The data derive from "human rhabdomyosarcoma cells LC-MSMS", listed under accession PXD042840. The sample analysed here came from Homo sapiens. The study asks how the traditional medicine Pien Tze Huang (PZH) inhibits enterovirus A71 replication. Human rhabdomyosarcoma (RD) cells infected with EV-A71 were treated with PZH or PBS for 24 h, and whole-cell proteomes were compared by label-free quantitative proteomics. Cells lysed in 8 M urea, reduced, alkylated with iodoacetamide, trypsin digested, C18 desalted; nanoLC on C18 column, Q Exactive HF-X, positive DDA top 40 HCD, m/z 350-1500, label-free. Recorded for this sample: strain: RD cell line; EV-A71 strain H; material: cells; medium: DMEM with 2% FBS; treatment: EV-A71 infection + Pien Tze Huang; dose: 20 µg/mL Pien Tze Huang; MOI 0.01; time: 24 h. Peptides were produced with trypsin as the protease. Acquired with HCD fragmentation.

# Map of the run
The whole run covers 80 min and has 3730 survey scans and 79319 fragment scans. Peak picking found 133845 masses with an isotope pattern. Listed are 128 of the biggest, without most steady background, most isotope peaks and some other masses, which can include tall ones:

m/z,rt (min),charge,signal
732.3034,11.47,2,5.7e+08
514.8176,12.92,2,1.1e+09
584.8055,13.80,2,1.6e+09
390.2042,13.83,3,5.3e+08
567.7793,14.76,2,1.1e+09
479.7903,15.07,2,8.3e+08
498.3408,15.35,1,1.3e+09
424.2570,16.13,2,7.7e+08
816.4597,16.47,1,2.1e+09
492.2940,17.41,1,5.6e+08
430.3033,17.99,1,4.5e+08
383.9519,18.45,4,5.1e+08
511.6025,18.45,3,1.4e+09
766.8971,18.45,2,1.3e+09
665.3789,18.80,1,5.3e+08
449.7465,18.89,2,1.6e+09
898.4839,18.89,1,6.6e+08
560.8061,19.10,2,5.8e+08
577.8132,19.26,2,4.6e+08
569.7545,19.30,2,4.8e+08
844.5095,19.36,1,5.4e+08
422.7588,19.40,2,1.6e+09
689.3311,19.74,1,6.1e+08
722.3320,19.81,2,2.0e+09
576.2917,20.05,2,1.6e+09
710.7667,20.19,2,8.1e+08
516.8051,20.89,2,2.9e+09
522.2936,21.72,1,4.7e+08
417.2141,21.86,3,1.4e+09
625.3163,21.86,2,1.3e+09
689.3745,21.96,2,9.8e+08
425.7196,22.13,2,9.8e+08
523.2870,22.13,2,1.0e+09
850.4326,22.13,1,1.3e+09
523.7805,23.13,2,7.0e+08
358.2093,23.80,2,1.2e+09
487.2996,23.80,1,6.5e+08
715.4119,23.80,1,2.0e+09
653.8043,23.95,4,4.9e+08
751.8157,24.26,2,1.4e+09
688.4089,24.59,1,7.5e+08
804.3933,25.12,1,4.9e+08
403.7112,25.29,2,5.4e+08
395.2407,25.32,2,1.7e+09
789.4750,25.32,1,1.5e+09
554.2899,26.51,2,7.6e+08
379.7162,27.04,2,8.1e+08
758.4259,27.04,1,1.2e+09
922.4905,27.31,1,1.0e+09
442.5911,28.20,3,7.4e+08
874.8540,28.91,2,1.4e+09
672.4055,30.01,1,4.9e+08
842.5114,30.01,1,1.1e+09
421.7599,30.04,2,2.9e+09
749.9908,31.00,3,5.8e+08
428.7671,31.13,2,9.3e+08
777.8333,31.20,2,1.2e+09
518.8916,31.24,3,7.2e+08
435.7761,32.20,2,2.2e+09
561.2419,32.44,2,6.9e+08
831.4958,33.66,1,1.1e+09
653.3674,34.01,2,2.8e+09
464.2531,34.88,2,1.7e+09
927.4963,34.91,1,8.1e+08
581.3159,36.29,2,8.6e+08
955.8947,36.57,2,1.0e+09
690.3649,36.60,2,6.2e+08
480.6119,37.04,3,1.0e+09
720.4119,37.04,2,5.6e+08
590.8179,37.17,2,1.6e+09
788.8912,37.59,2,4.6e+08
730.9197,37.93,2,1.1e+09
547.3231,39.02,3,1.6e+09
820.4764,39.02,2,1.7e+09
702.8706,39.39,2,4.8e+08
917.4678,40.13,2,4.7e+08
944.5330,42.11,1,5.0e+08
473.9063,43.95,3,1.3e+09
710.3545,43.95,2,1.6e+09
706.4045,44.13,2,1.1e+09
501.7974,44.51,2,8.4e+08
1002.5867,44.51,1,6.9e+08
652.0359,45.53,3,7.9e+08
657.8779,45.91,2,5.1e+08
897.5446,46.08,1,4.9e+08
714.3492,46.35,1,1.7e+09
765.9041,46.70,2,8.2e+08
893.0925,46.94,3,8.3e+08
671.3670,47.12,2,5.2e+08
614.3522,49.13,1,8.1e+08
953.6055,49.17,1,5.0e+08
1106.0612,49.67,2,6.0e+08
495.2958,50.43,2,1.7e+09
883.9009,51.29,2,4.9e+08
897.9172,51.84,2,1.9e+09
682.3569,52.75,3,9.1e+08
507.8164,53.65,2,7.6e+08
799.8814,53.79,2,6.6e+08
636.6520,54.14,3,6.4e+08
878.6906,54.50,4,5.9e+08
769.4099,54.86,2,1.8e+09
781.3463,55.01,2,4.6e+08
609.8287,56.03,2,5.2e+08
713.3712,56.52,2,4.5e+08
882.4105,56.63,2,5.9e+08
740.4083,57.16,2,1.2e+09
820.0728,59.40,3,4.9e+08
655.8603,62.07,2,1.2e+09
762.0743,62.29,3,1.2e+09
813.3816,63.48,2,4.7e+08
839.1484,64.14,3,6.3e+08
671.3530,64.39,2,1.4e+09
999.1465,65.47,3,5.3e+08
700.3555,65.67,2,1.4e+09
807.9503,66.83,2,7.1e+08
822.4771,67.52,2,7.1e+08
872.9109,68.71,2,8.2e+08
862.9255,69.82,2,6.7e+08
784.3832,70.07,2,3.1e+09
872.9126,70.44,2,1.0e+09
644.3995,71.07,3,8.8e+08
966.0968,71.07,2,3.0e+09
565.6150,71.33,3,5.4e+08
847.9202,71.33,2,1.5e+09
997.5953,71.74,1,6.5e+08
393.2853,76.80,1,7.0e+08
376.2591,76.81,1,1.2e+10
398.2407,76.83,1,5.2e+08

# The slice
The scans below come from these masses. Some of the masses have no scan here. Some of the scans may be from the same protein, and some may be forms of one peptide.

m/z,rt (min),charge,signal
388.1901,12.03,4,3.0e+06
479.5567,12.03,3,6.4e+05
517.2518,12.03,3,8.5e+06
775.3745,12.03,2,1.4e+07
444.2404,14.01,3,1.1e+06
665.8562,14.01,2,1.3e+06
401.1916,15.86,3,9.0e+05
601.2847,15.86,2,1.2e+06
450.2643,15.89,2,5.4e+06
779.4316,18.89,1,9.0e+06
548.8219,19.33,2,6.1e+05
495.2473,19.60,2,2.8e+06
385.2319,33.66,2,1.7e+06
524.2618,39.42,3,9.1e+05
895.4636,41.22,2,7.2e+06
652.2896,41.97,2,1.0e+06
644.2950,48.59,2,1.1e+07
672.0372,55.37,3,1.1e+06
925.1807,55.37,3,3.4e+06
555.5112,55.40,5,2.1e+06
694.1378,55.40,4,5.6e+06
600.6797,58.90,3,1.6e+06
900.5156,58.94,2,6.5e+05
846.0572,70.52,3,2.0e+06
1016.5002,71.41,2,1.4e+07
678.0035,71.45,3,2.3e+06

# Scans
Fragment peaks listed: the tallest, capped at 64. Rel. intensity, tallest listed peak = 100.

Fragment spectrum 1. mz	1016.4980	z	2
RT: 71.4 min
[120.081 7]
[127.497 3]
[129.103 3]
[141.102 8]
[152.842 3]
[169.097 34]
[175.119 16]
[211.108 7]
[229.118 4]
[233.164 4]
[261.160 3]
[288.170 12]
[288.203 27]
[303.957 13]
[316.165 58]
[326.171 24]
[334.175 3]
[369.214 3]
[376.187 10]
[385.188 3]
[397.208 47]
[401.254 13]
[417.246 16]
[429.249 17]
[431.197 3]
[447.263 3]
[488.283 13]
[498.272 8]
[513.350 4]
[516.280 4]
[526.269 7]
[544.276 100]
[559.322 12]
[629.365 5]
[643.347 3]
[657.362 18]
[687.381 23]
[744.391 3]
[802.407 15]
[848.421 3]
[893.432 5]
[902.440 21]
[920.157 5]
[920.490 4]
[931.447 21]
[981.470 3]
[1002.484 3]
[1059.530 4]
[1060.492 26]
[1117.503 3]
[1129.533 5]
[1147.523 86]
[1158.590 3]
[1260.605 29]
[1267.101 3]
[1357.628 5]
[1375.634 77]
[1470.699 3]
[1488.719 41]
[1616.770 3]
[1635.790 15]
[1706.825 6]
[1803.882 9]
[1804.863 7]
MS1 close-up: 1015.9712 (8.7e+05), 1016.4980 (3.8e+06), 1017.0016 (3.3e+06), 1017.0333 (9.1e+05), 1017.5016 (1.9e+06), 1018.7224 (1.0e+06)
Peak identities:
120.081 → imm F
141.102 → internal-PA-28
169.097 → internal-PA
175.119 → y1
211.108 → b2-18
229.118 → b2
233.164 → internal-FI-28
261.160 → internal-FI
288.203 → y2
316.165 → internal-PAF
326.171 → b3
369.214 → a4
376.187 → internal-FID
397.208 → b4
417.246 → y3
429.249 → internal-PAFI
488.283 → y4
516.280 → a5
526.269 → b5-18
544.276 → b5
559.322 → y5
629.365 → a6
657.362 → b6
687.381 → y6
802.407 → y7
893.432 → y16-18^2
902.440 → y16^2
931.447 → y8
1060.492 → y9
1147.523 → y10
1260.605 → y11
1357.628 → y12-18
1375.634 → y12
1470.699 → y13-18
1488.719 → y13
1635.790 → y14
1706.825 → y15
1803.882 → y16
Hits:
* (ac)-SVPAFIDISEEDQAAELR - almost certain, 99%

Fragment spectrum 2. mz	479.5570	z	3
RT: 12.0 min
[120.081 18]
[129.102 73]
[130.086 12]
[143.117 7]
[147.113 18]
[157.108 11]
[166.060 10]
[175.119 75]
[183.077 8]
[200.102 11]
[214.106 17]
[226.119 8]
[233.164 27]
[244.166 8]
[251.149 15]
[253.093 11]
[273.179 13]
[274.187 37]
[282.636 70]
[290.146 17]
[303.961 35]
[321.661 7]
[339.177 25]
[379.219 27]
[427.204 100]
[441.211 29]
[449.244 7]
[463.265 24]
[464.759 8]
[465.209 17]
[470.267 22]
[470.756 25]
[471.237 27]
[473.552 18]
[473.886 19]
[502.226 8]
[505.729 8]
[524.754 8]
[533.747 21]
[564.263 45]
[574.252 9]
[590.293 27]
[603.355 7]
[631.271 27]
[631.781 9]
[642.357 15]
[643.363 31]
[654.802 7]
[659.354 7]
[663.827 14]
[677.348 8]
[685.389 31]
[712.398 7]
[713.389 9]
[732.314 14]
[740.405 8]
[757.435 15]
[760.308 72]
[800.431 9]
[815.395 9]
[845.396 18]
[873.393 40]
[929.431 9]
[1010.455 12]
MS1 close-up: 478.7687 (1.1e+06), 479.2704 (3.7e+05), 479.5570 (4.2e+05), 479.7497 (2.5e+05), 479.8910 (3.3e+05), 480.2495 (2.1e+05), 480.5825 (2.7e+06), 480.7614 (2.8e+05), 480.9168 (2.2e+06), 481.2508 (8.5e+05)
Peak identities:
157.108 → y1-18
175.119 → y1
214.106 → y3^2
251.149 → internal-LH
253.093 → internal-HD
282.636 → y4^2
290.146 → y2
339.177 → y5^2
427.204 → y3
441.211 → y10^3
473.552 → p-18^3
473.886 → p-18^3+i
502.226 → b4
505.729 → b8^2
564.263 → y4
631.271 → b5
677.348 → y5
732.314 → a6
760.308 → b6
845.396 → a7
873.393 → b7
1010.455 → b8
Hits:
* DRETEELHHDR - almost certain, 99%

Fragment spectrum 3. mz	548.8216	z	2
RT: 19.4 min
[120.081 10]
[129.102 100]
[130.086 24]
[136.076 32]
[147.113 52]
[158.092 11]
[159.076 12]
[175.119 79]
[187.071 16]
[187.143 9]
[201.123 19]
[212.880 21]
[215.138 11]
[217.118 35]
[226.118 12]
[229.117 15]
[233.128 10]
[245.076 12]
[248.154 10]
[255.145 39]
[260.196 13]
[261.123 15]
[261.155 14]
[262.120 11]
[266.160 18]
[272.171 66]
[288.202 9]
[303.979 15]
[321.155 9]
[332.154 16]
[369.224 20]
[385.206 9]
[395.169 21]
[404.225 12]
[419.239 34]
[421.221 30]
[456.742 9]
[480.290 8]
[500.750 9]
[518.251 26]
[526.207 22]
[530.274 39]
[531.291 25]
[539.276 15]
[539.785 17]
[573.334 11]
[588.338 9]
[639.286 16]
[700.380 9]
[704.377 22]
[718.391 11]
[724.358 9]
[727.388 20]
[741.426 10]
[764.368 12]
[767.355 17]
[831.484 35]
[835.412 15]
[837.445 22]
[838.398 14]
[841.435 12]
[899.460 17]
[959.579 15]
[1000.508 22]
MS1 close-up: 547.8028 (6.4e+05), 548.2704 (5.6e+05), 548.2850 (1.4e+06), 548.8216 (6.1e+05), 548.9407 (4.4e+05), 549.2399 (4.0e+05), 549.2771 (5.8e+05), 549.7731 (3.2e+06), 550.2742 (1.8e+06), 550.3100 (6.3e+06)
Peak identities:
129.102 → y1-18
130.086 → y1-17
147.113 → y1
248.154 → b2-18
260.196 → y2
266.160 → b2
480.290 → y8^2
700.380 → y6-18
718.391 → y6
724.358 → b6
831.484 → y7
837.445 → b7
959.579 → y8
Hits:
* HKLESELIK - almost certain, 99%
Probable co-eluting peptide: DAAHMLQANK, 2+, precursor 549.77. Ions: b2 187.071, y2 261.155, b4 395.169, b5 526.207, y5 573.334, b6 639.286, y6 704.377, y7 841.435

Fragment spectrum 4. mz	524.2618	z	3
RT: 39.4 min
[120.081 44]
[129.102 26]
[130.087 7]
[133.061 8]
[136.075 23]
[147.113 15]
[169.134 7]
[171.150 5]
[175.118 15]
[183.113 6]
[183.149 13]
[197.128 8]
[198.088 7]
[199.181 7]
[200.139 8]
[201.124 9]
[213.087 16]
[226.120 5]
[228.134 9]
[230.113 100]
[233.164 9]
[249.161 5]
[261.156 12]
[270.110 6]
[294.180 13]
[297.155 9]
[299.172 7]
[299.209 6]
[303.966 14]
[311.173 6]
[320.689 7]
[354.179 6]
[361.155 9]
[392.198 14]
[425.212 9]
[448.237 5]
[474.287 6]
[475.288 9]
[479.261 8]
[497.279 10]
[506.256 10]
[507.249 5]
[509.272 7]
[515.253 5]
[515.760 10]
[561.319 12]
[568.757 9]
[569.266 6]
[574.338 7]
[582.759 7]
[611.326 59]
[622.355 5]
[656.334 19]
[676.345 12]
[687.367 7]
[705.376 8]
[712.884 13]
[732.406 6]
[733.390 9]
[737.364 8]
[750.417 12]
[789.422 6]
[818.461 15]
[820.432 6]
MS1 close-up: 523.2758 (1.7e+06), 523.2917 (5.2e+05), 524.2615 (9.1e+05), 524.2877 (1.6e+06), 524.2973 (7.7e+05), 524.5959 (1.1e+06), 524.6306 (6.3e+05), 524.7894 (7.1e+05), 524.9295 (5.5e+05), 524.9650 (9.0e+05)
Peak identities:
120.081 → imm F
129.102 → y1-18
130.087 → y1-17
147.113 → y1
270.110 → b3
294.180 → y2
507.249 → y8-17^2
515.760 → y8^2
582.759 → b11^2
737.364 → y13^2
Hits:
* PGDLTGHSDFHLFK - highly likely, 85%

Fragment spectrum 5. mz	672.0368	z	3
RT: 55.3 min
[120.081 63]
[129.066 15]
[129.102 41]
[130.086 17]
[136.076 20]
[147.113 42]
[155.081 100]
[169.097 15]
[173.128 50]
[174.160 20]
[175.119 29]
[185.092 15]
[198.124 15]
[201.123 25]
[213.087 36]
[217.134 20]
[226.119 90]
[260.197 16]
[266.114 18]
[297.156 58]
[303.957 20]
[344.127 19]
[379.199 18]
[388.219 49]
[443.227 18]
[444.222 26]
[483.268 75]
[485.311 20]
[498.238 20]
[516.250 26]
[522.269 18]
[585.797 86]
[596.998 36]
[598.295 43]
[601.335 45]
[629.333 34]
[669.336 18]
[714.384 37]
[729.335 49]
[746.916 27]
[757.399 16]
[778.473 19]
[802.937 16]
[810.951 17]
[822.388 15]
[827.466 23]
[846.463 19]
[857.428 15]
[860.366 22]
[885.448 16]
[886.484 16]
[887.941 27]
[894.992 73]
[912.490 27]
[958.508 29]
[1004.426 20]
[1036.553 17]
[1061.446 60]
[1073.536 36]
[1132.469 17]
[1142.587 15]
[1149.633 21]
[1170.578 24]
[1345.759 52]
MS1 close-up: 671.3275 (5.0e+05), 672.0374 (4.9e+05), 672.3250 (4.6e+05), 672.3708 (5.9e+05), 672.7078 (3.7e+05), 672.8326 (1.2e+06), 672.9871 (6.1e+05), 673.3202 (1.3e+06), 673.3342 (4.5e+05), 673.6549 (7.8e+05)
Peak identities:
120.081 → imm F
129.102 → y1-18
130.086 → y1-17
147.113 → y1
155.081 → b2
198.124 → a3
226.119 → b3
297.156 → internal-PAQ
444.222 → internal-PAQF
485.311 → y4
522.269 → b6
596.998 → y15^3
669.336 → b7
746.916 → y12^2
778.473 → y6
810.951 → y13^2
846.463 → y14^2
886.484 → y15-17^2
894.992 → y15^2
1036.553 → y8
1149.633 → y9
1345.759 → y11
Hits:
* PGAPAQFPVLEEHRPLQK - almost certain, 98%

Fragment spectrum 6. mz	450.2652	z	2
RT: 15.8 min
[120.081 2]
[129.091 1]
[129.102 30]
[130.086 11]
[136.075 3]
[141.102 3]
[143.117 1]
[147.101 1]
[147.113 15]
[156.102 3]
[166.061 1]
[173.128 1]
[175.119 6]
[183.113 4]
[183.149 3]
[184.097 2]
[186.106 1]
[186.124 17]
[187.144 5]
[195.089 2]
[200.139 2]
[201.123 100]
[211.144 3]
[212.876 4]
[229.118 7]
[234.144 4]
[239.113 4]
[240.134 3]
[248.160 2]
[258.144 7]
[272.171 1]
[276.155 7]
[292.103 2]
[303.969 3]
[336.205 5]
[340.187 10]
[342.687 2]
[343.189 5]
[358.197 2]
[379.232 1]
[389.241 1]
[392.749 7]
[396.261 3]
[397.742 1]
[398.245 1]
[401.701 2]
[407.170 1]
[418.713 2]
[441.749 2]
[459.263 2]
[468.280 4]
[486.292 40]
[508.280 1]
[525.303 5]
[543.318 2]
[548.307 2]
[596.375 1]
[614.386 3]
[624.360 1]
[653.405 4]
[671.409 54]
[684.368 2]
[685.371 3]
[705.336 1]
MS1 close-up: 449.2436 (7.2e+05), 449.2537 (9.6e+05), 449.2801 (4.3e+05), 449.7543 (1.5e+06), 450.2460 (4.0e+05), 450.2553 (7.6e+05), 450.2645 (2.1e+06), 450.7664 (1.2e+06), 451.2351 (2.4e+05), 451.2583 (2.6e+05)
Peak identities:
129.102 → y1-18
130.086 → y1-17
147.113 → y1
183.149 → internal-PI-28
186.124 → internal-GK
201.123 → a2
211.144 → internal-PI
229.118 → b2
258.144 → a3
276.155 → y2
336.205 → y6^2
340.187 → internal-PIE
389.241 → y3
392.749 → y7^2
396.261 → internal-IGKP
441.749 → p-17^2
468.280 → y4-18
486.292 → y4
596.375 → y5-18
614.386 → y5
671.409 → y6
Hits:
* DIGKPIEK - almost certain, 99%

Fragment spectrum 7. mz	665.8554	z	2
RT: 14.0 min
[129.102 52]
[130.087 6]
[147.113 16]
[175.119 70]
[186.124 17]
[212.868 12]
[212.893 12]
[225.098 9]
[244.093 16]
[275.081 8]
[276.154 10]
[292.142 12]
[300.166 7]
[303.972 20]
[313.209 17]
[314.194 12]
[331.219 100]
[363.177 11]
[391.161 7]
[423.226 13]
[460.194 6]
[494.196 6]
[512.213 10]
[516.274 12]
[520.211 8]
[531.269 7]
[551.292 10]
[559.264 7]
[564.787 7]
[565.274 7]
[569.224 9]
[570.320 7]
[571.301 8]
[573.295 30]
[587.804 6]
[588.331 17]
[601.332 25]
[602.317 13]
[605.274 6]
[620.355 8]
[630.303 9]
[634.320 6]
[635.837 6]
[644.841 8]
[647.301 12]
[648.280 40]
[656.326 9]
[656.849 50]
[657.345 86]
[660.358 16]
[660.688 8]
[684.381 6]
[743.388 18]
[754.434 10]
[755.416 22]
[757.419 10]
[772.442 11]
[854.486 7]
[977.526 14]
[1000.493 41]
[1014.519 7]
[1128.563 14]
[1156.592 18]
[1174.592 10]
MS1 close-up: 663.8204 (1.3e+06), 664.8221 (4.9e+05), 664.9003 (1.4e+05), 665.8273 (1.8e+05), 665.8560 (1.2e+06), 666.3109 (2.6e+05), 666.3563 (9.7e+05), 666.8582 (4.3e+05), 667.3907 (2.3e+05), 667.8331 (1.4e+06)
Peak identities:
175.119 → y1
186.124 → b2
275.081 → internal-NC(cam)
300.166 → b3
313.209 → y2-18
314.194 → y2-17
331.219 → y2
460.194 → b4
516.274 → y9^2
531.269 → a5
559.264 → b5
564.787 → y10-17^2
571.301 → y5-17
573.295 → y10^2
630.303 → b6
656.849 → p-18^2
657.345 → p-17^2
684.381 → y6-17
743.388 → b7
754.434 → y7-18
755.416 → y7-17
772.442 → y7
854.486 → y8-17
1000.493 → b10
1014.519 → y9-17
1128.563 → y10-17
1156.592 → b11
Hits:
* GKNC(cam)VAIAADRR - almost certain, 99%

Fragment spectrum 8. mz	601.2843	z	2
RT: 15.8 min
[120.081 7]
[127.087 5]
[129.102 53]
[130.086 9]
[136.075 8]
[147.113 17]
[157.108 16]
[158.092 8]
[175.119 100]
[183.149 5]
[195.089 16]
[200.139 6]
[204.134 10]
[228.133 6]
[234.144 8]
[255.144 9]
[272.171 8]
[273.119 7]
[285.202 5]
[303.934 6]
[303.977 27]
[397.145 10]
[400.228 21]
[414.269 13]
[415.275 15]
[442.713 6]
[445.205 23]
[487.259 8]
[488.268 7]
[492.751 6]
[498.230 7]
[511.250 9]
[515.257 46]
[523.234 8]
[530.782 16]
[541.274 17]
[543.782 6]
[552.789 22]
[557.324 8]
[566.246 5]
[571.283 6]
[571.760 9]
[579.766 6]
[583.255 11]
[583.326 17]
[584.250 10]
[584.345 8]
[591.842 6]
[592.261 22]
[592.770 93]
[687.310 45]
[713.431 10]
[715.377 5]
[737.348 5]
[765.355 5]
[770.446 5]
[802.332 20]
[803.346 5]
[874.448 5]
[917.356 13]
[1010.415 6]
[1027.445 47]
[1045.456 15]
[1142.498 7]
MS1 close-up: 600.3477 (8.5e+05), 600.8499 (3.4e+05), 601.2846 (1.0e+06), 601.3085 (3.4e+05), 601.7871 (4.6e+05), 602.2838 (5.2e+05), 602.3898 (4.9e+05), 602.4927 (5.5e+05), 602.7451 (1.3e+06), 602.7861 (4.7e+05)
Peak identities:
120.081 → imm F
136.075 → imm Y
157.108 → y1-18
158.092 → y1-17
175.119 → y1
273.119 → y2-17
285.202 → b2
400.228 → b3
487.259 → a4
498.230 → b4-17
515.257 → b4
523.234 → y8^2
583.255 → y4-17
592.770 → p-17^2
687.310 → y5
765.355 → b6
802.332 → y6
917.356 → y7
1010.415 → b8-17
1027.445 → b8
1045.456 → y8
Hits:
* RKDDSYFDR - almost certain, 99%

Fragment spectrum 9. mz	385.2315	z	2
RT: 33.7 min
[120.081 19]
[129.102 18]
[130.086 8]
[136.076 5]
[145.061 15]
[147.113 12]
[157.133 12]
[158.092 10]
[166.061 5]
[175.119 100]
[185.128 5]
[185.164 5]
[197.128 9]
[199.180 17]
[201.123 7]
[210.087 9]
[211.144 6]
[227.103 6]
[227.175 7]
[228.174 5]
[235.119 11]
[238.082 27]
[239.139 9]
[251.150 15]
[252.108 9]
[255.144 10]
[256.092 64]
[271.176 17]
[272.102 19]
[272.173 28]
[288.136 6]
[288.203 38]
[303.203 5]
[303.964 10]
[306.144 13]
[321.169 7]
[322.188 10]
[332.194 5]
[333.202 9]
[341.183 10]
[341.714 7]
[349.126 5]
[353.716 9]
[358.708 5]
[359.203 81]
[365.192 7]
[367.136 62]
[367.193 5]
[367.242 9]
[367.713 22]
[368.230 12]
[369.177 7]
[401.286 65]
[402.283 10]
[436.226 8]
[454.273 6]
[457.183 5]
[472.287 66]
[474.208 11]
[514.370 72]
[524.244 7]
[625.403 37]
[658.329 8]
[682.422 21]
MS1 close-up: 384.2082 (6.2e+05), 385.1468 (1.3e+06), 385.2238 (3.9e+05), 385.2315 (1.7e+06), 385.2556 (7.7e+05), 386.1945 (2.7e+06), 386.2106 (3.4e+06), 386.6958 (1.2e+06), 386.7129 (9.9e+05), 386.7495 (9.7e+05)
Peak identities:
145.061 → b2
158.092 → y1-17
175.119 → y1
199.180 → internal-LL-28
227.175 → internal-LL
238.082 → b3-18
256.092 → b3
271.176 → y2-17
288.203 → y2
333.202 → y6-17^2
341.183 → a4
341.714 → y6^2
369.177 → b4
401.286 → y3
514.370 → y4
625.403 → y5
682.422 → y6
Hits:
* SGE(-h2o)LLLR - highly likely, 90%

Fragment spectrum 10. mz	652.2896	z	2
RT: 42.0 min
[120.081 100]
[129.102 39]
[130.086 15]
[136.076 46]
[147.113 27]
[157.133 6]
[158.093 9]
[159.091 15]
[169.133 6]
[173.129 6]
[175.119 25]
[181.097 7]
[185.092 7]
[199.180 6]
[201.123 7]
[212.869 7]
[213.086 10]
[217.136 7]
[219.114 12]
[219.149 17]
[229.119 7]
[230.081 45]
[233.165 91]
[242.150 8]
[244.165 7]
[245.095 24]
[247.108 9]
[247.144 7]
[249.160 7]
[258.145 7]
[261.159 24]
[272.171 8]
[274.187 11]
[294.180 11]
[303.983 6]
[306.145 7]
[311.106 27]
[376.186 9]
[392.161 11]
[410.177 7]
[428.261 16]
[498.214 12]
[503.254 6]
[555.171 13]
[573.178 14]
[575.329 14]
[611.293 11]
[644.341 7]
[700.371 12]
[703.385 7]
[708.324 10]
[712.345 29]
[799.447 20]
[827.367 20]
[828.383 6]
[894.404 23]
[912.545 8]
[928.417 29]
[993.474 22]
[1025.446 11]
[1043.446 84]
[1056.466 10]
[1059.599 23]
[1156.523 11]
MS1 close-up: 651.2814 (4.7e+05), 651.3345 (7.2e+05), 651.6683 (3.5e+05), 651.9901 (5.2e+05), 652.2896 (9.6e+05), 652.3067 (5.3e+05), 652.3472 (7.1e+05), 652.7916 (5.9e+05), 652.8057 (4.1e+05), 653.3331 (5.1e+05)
Peak identities:
129.102 → y1-18
130.086 → y1-17
136.076 → imm Y
147.113 → y1
159.091 → imm W
247.108 → b2-64
311.106 → b2
392.161 → b3-18
410.177 → b3
708.324 → y6
894.404 → y7
993.474 → y8
Hits:
* YM(ox)VWSDEMVK - highly likely, 90%

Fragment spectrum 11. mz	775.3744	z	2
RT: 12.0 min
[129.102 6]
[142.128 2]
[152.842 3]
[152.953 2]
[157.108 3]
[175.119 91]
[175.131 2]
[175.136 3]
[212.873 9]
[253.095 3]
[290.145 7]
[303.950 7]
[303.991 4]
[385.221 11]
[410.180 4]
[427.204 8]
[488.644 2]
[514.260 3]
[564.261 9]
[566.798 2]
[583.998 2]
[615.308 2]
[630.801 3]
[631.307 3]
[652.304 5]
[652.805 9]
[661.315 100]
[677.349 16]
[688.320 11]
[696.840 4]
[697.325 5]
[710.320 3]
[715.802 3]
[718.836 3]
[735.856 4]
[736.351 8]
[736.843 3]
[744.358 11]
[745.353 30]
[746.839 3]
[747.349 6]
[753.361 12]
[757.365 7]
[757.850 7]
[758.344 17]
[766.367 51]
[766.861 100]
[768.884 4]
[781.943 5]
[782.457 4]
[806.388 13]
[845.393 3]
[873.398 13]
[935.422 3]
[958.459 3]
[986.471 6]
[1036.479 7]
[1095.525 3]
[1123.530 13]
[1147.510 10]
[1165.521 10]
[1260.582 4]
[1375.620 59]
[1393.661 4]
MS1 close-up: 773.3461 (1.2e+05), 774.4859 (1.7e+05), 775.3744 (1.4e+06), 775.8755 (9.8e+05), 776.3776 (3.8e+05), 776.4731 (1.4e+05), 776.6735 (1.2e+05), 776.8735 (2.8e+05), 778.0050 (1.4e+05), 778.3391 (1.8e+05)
Compared with scan 2, the neutral mass is about 113.09 Da heavier. The two peak together, so the shorter may have broken off the longer in the ion source. The peaks in common include scan 2's y1, y2, y3, y4 and y5. Shifted by that mass: that scan's b4 to 615.308 (b5 here), b5 to 744.358 (b6 here), b6 to 873.398 (b7 here), b7 to 986.471 (b8 here), b8 to 1123.530 (b9 here).
Peak identities:
157.108 → y1-18
175.119 → y1
253.095 → internal-HD
290.145 → y2
385.221 → b3
410.180 → y3-17
427.204 → y3
514.260 → b4
564.261 → y4
615.308 → b5
630.801 → b10^2
631.307 → b10^2+i
652.304 → y10-18^2
652.805 → y10-17^2
661.315 → y10^2
677.349 → y5
688.320 → b11^2
710.320 → y11-17^2
718.836 → y11^2
744.358 → b6
766.367 → p-18^2
766.861 → p-17^2
806.388 → y6
845.393 → a7
873.398 → b7
935.422 → y7
986.471 → b8
1036.479 → y8
1123.530 → b9
1147.510 → y9-18
1165.521 → y9
1260.582 → b10
1375.620 → b11
Hits:
* LDRETEELHHDR - almost certain, 99%

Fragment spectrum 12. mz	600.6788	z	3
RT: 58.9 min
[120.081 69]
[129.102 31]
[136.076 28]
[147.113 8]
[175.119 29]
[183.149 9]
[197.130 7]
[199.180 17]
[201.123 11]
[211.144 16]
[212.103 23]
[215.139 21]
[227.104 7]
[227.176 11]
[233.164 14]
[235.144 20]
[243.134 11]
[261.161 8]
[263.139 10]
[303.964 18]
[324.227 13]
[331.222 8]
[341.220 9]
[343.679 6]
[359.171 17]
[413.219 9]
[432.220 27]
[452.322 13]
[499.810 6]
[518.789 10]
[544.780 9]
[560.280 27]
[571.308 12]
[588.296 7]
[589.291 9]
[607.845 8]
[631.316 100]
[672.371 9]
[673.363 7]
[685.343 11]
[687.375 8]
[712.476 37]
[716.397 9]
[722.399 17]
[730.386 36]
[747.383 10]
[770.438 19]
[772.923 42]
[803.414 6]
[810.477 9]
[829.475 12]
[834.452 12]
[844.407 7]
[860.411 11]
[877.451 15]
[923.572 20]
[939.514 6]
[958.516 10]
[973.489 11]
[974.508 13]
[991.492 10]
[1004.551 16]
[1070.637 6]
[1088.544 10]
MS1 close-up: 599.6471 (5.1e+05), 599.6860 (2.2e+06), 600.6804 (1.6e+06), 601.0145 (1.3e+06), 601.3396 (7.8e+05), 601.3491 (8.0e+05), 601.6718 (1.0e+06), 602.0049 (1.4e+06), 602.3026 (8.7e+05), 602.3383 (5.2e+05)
Peak identities:
120.081 → imm F
175.119 → y1
183.149 → internal-PI-28
199.180 → internal-II-28
211.144 → internal-PI
212.103 → internal-PN
227.176 → internal-II
233.164 → a2
235.144 → b4-17^2
261.161 → b2
324.227 → internal-PII
359.171 → internal-PNF
432.220 → y4
452.322 → internal-LKPI
544.780 → y10^2
560.280 → y5
631.316 → y6
712.476 → b6
730.386 → y7
770.438 → y14^2
877.451 → y8
923.572 → b8
973.489 → y9-18
991.492 → y9
1070.637 → b9
1088.544 → y10
Hits:
* FLKPIIPNFVAQGAER - almost certain, 99%

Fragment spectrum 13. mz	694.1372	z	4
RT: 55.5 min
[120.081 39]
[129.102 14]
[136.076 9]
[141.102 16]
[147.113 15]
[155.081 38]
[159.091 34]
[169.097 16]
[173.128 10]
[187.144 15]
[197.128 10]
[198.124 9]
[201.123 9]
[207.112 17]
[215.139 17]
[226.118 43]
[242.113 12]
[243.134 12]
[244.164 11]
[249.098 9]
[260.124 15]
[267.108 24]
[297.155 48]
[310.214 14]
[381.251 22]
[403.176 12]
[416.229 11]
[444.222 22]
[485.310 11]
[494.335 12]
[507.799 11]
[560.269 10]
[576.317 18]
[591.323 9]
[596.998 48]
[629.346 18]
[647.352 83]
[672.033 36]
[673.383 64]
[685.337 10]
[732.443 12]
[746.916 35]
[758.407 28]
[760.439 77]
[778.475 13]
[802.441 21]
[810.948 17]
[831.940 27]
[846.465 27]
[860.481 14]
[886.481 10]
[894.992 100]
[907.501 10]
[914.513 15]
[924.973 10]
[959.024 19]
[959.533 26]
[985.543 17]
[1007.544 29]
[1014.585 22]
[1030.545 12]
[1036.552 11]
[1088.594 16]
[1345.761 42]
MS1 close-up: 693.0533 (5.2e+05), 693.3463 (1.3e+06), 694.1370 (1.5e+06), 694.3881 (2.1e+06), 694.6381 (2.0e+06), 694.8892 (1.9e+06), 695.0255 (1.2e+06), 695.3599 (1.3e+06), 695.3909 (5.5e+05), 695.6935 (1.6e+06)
Relative to scan 5, the neutral mass is about 759.43 Da heavier. Recurring here: scan 5's y6, y8, y11, y12^2, y13^2, y14^2, y15^2 and y15^3. Moved by the same mass: that scan's b2 to 914.513 (b9 here), b3 to 985.543 (b10 here).
Peak identities:
120.081 → imm F
129.102 → y1-18
141.102 → internal-AP-28
147.113 → y1
155.081 → internal-PG
169.097 → internal-AP
197.128 → internal-PV
215.139 → internal-LE-28
226.118 → internal-PGA
243.134 → internal-LE
249.098 → b2-18
267.108 → b2
297.155 → internal-PAQ
310.214 → internal-PVL
381.251 → internal-PVLA
444.222 → internal-PAQF
485.310 → y4
494.335 → internal-PVLAL
576.317 → b5
596.998 → y15^3
629.346 → b6-18
647.352 → b6
672.033 → y18^3
673.383 → y11^2
732.443 → a7
746.916 → y12^2
760.439 → b7
778.475 → y6
802.441 → y13-17^2
810.948 → y13^2
846.465 → y14^2
860.481 → b17-18^2
886.481 → y15-17^2
894.992 → y15^2
907.501 → y7
914.513 → b9
959.024 → y17^2
959.533 → y17^2+i
985.543 → b10
1007.544 → y18^2
1036.552 → y8
1345.761 → y11
Hits:
* EHPVLALPGAPAQFPVLEEHRPLQK - almost certain, 99%

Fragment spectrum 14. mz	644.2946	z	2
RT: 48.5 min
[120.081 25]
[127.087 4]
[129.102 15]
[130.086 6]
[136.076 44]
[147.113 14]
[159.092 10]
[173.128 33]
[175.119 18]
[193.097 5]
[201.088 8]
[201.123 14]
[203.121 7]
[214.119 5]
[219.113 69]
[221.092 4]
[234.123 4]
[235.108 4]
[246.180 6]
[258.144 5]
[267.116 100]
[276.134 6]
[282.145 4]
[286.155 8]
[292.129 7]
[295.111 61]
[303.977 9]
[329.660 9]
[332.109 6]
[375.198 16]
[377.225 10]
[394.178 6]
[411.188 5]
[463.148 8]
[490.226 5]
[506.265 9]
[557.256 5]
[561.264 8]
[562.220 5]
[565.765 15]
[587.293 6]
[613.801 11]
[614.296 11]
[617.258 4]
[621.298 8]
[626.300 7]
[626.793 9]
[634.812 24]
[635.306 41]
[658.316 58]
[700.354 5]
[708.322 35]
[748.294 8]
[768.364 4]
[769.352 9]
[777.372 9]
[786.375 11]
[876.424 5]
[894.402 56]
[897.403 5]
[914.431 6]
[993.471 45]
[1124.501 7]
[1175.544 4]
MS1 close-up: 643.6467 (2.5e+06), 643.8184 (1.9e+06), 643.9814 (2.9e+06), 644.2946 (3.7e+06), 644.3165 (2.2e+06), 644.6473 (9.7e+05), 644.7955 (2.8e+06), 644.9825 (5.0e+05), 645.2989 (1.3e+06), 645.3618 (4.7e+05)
Against scan 10, this peptide measures about 15.99 Da lighter. Recurring here: that scan's y1, y6, y7 and y8. Shifted by that mass: scan 10's b2 to 295.111, b3 to 394.178.
Peak identities:
129.102 → y1-18
130.086 → y1-17
136.076 → imm Y
147.113 → y1
159.092 → imm W
246.180 → y2
267.116 → a2
286.155 → internal-VW
295.111 → b2
332.109 → internal-SDE
377.225 → y3
394.178 → b3
463.148 → internal-SDEM
506.265 → y4
621.298 → y5
708.322 → y6
894.402 → y7
993.471 → y8
1124.501 → y9
Hits:
* YMVWSDEMVK - almost certain, 99%

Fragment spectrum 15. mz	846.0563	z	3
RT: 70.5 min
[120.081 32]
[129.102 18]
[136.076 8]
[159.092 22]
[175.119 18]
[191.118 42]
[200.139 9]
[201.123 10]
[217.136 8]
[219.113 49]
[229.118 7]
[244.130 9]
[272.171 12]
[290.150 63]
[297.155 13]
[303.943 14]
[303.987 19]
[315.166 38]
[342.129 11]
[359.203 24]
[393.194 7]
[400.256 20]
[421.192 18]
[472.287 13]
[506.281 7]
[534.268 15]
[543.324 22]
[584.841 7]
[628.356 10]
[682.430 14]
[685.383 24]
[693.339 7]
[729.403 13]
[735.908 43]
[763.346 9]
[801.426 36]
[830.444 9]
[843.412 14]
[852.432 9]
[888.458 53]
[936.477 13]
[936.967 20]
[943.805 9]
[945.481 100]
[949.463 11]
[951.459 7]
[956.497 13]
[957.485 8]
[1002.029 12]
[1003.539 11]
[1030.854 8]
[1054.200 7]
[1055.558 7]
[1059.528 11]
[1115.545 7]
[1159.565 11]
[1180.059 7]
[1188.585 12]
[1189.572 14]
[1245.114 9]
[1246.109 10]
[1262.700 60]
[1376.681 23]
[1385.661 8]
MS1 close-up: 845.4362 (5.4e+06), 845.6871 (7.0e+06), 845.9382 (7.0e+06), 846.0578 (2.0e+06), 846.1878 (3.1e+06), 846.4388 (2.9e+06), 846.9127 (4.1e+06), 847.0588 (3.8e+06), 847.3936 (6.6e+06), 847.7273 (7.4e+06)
Peak identities:
120.081 → imm F
159.092 → imm W
175.119 → y1
272.171 → y2
342.129 → internal-DPE
359.203 → y3
472.287 → y4
543.324 → y5
693.339 → y12^2
729.403 → y6
763.346 → b7
830.444 → y7
945.481 → y8
1159.565 → y10
1385.661 → y12
Hits:
* GAFC(cam)DLVWSDPEDVDTWAISPR - almost certain, 99%

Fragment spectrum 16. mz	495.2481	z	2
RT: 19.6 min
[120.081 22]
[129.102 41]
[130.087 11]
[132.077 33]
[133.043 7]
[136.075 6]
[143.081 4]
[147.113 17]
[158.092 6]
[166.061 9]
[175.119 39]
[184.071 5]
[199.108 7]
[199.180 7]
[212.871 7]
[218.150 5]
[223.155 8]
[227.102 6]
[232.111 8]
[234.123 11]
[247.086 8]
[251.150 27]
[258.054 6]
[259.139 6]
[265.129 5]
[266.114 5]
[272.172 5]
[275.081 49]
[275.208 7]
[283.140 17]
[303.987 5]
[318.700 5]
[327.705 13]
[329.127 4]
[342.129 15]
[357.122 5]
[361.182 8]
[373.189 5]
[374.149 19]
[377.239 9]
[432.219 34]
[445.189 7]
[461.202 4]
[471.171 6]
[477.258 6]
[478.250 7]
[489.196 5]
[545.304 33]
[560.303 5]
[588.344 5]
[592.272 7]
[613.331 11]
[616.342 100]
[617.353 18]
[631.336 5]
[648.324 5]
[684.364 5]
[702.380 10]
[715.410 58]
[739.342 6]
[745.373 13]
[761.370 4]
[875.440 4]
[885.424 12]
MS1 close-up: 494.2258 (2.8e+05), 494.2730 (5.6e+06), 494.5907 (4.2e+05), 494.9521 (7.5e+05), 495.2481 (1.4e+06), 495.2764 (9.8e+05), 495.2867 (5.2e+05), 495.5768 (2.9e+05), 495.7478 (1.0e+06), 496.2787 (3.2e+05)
Peak identities:
133.043 → imm C(cam)
143.081 → internal-AA
158.092 → y1-17
175.119 → y1
247.086 → a2
258.054 → b2-17
275.081 → b2
357.122 → b3-17
361.182 → y3
374.149 → b3
432.219 → y4
445.189 → b4
545.304 → y5
616.342 → y6
715.410 → y7
875.440 → y8
Hits:
* NC(cam)VAIAADR - almost certain, 99%

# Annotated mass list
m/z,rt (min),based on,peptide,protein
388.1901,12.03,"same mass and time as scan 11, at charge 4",LDRETEELHHDR,EDF1
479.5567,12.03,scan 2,DRETEELHHDR,EDF1
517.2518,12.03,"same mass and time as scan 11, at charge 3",LDRETEELHHDR,EDF1
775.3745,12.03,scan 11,LDRETEELHHDR,EDF1
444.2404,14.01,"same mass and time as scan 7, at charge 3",GKNC(cam)VAIAADRR,PSMB3
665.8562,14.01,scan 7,GKNC(cam)VAIAADRR,PSMB3
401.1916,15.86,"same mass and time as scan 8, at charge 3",RKDDSYFDR,NCOA5
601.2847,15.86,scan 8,RKDDSYFDR,NCOA5
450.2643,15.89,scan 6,DIGKPIEK,EDF1
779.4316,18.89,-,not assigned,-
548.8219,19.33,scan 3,HKLESELIK,P3H2
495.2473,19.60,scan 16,NC(cam)VAIAADR,PSMB3
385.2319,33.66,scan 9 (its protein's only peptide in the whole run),SGE(-h2o)LLLR,PCDHB2 (rests on one peptide)
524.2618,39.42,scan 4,PGDLTGHSDFHLFK,EIF4E2
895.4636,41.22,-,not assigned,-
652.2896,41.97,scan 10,YM(ox)VWSDEMVK,POFUT1
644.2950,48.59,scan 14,YMVWSDEMVK,POFUT1
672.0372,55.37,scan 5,PGAPAQFPVLEEHRPLQK,POFUT1
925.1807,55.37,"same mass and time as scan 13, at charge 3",EHPVLALPGAPAQFPVLEEHRPLQK,POFUT1
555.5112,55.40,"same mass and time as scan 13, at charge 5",EHPVLALPGAPAQFPVLEEHRPLQK,POFUT1
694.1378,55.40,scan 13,EHPVLALPGAPAQFPVLEEHRPLQK,POFUT1
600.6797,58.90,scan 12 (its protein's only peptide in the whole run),FLKPIIPNFVAQGAER,PCDHB2 (or a close relative) (rests on one peptide)
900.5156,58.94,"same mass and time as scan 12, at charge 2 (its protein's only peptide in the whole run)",FLKPIIPNFVAQGAER,PCDHB2 (or a close relative) (rests on one peptide)
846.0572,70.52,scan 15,GAFC(cam)DLVWSDPEDVDTWAISPR,PPP6C
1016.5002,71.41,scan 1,(ac)-SVPAFIDISEEDQAAELR,EIF3M
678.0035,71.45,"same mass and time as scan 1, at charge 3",(ac)-SVPAFIDISEEDQAAELR,EIF3M

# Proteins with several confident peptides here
- Scans 2, 6 and 11: 3 peptides of Endothelial differentiation-related factor 1 (EDF1, O60869). These scans cover residues 61-72 and 136-143 of its 148 residues.
- Scans 5, 10, 13 and 14: 3 peptides of GDP-fucose protein O-fucosyltransferase 1 (POFUT1, Q9H488). These scans cover residues 186-220 of its 388 residues.
- Scans 7 and 16: 2 peptides of Proteasome subunit beta type-3 (PSMB3, P49720). These scans cover residues 16-27 of its 205 residues.
- Scans 9 and 12: 2 peptides of Protocadherin beta-2 (PCDHB2, Q9Y5E7). These scans cover residues 300-306 and 768-783 of its 798 residues. 1 of the peptides could also come from a close relative.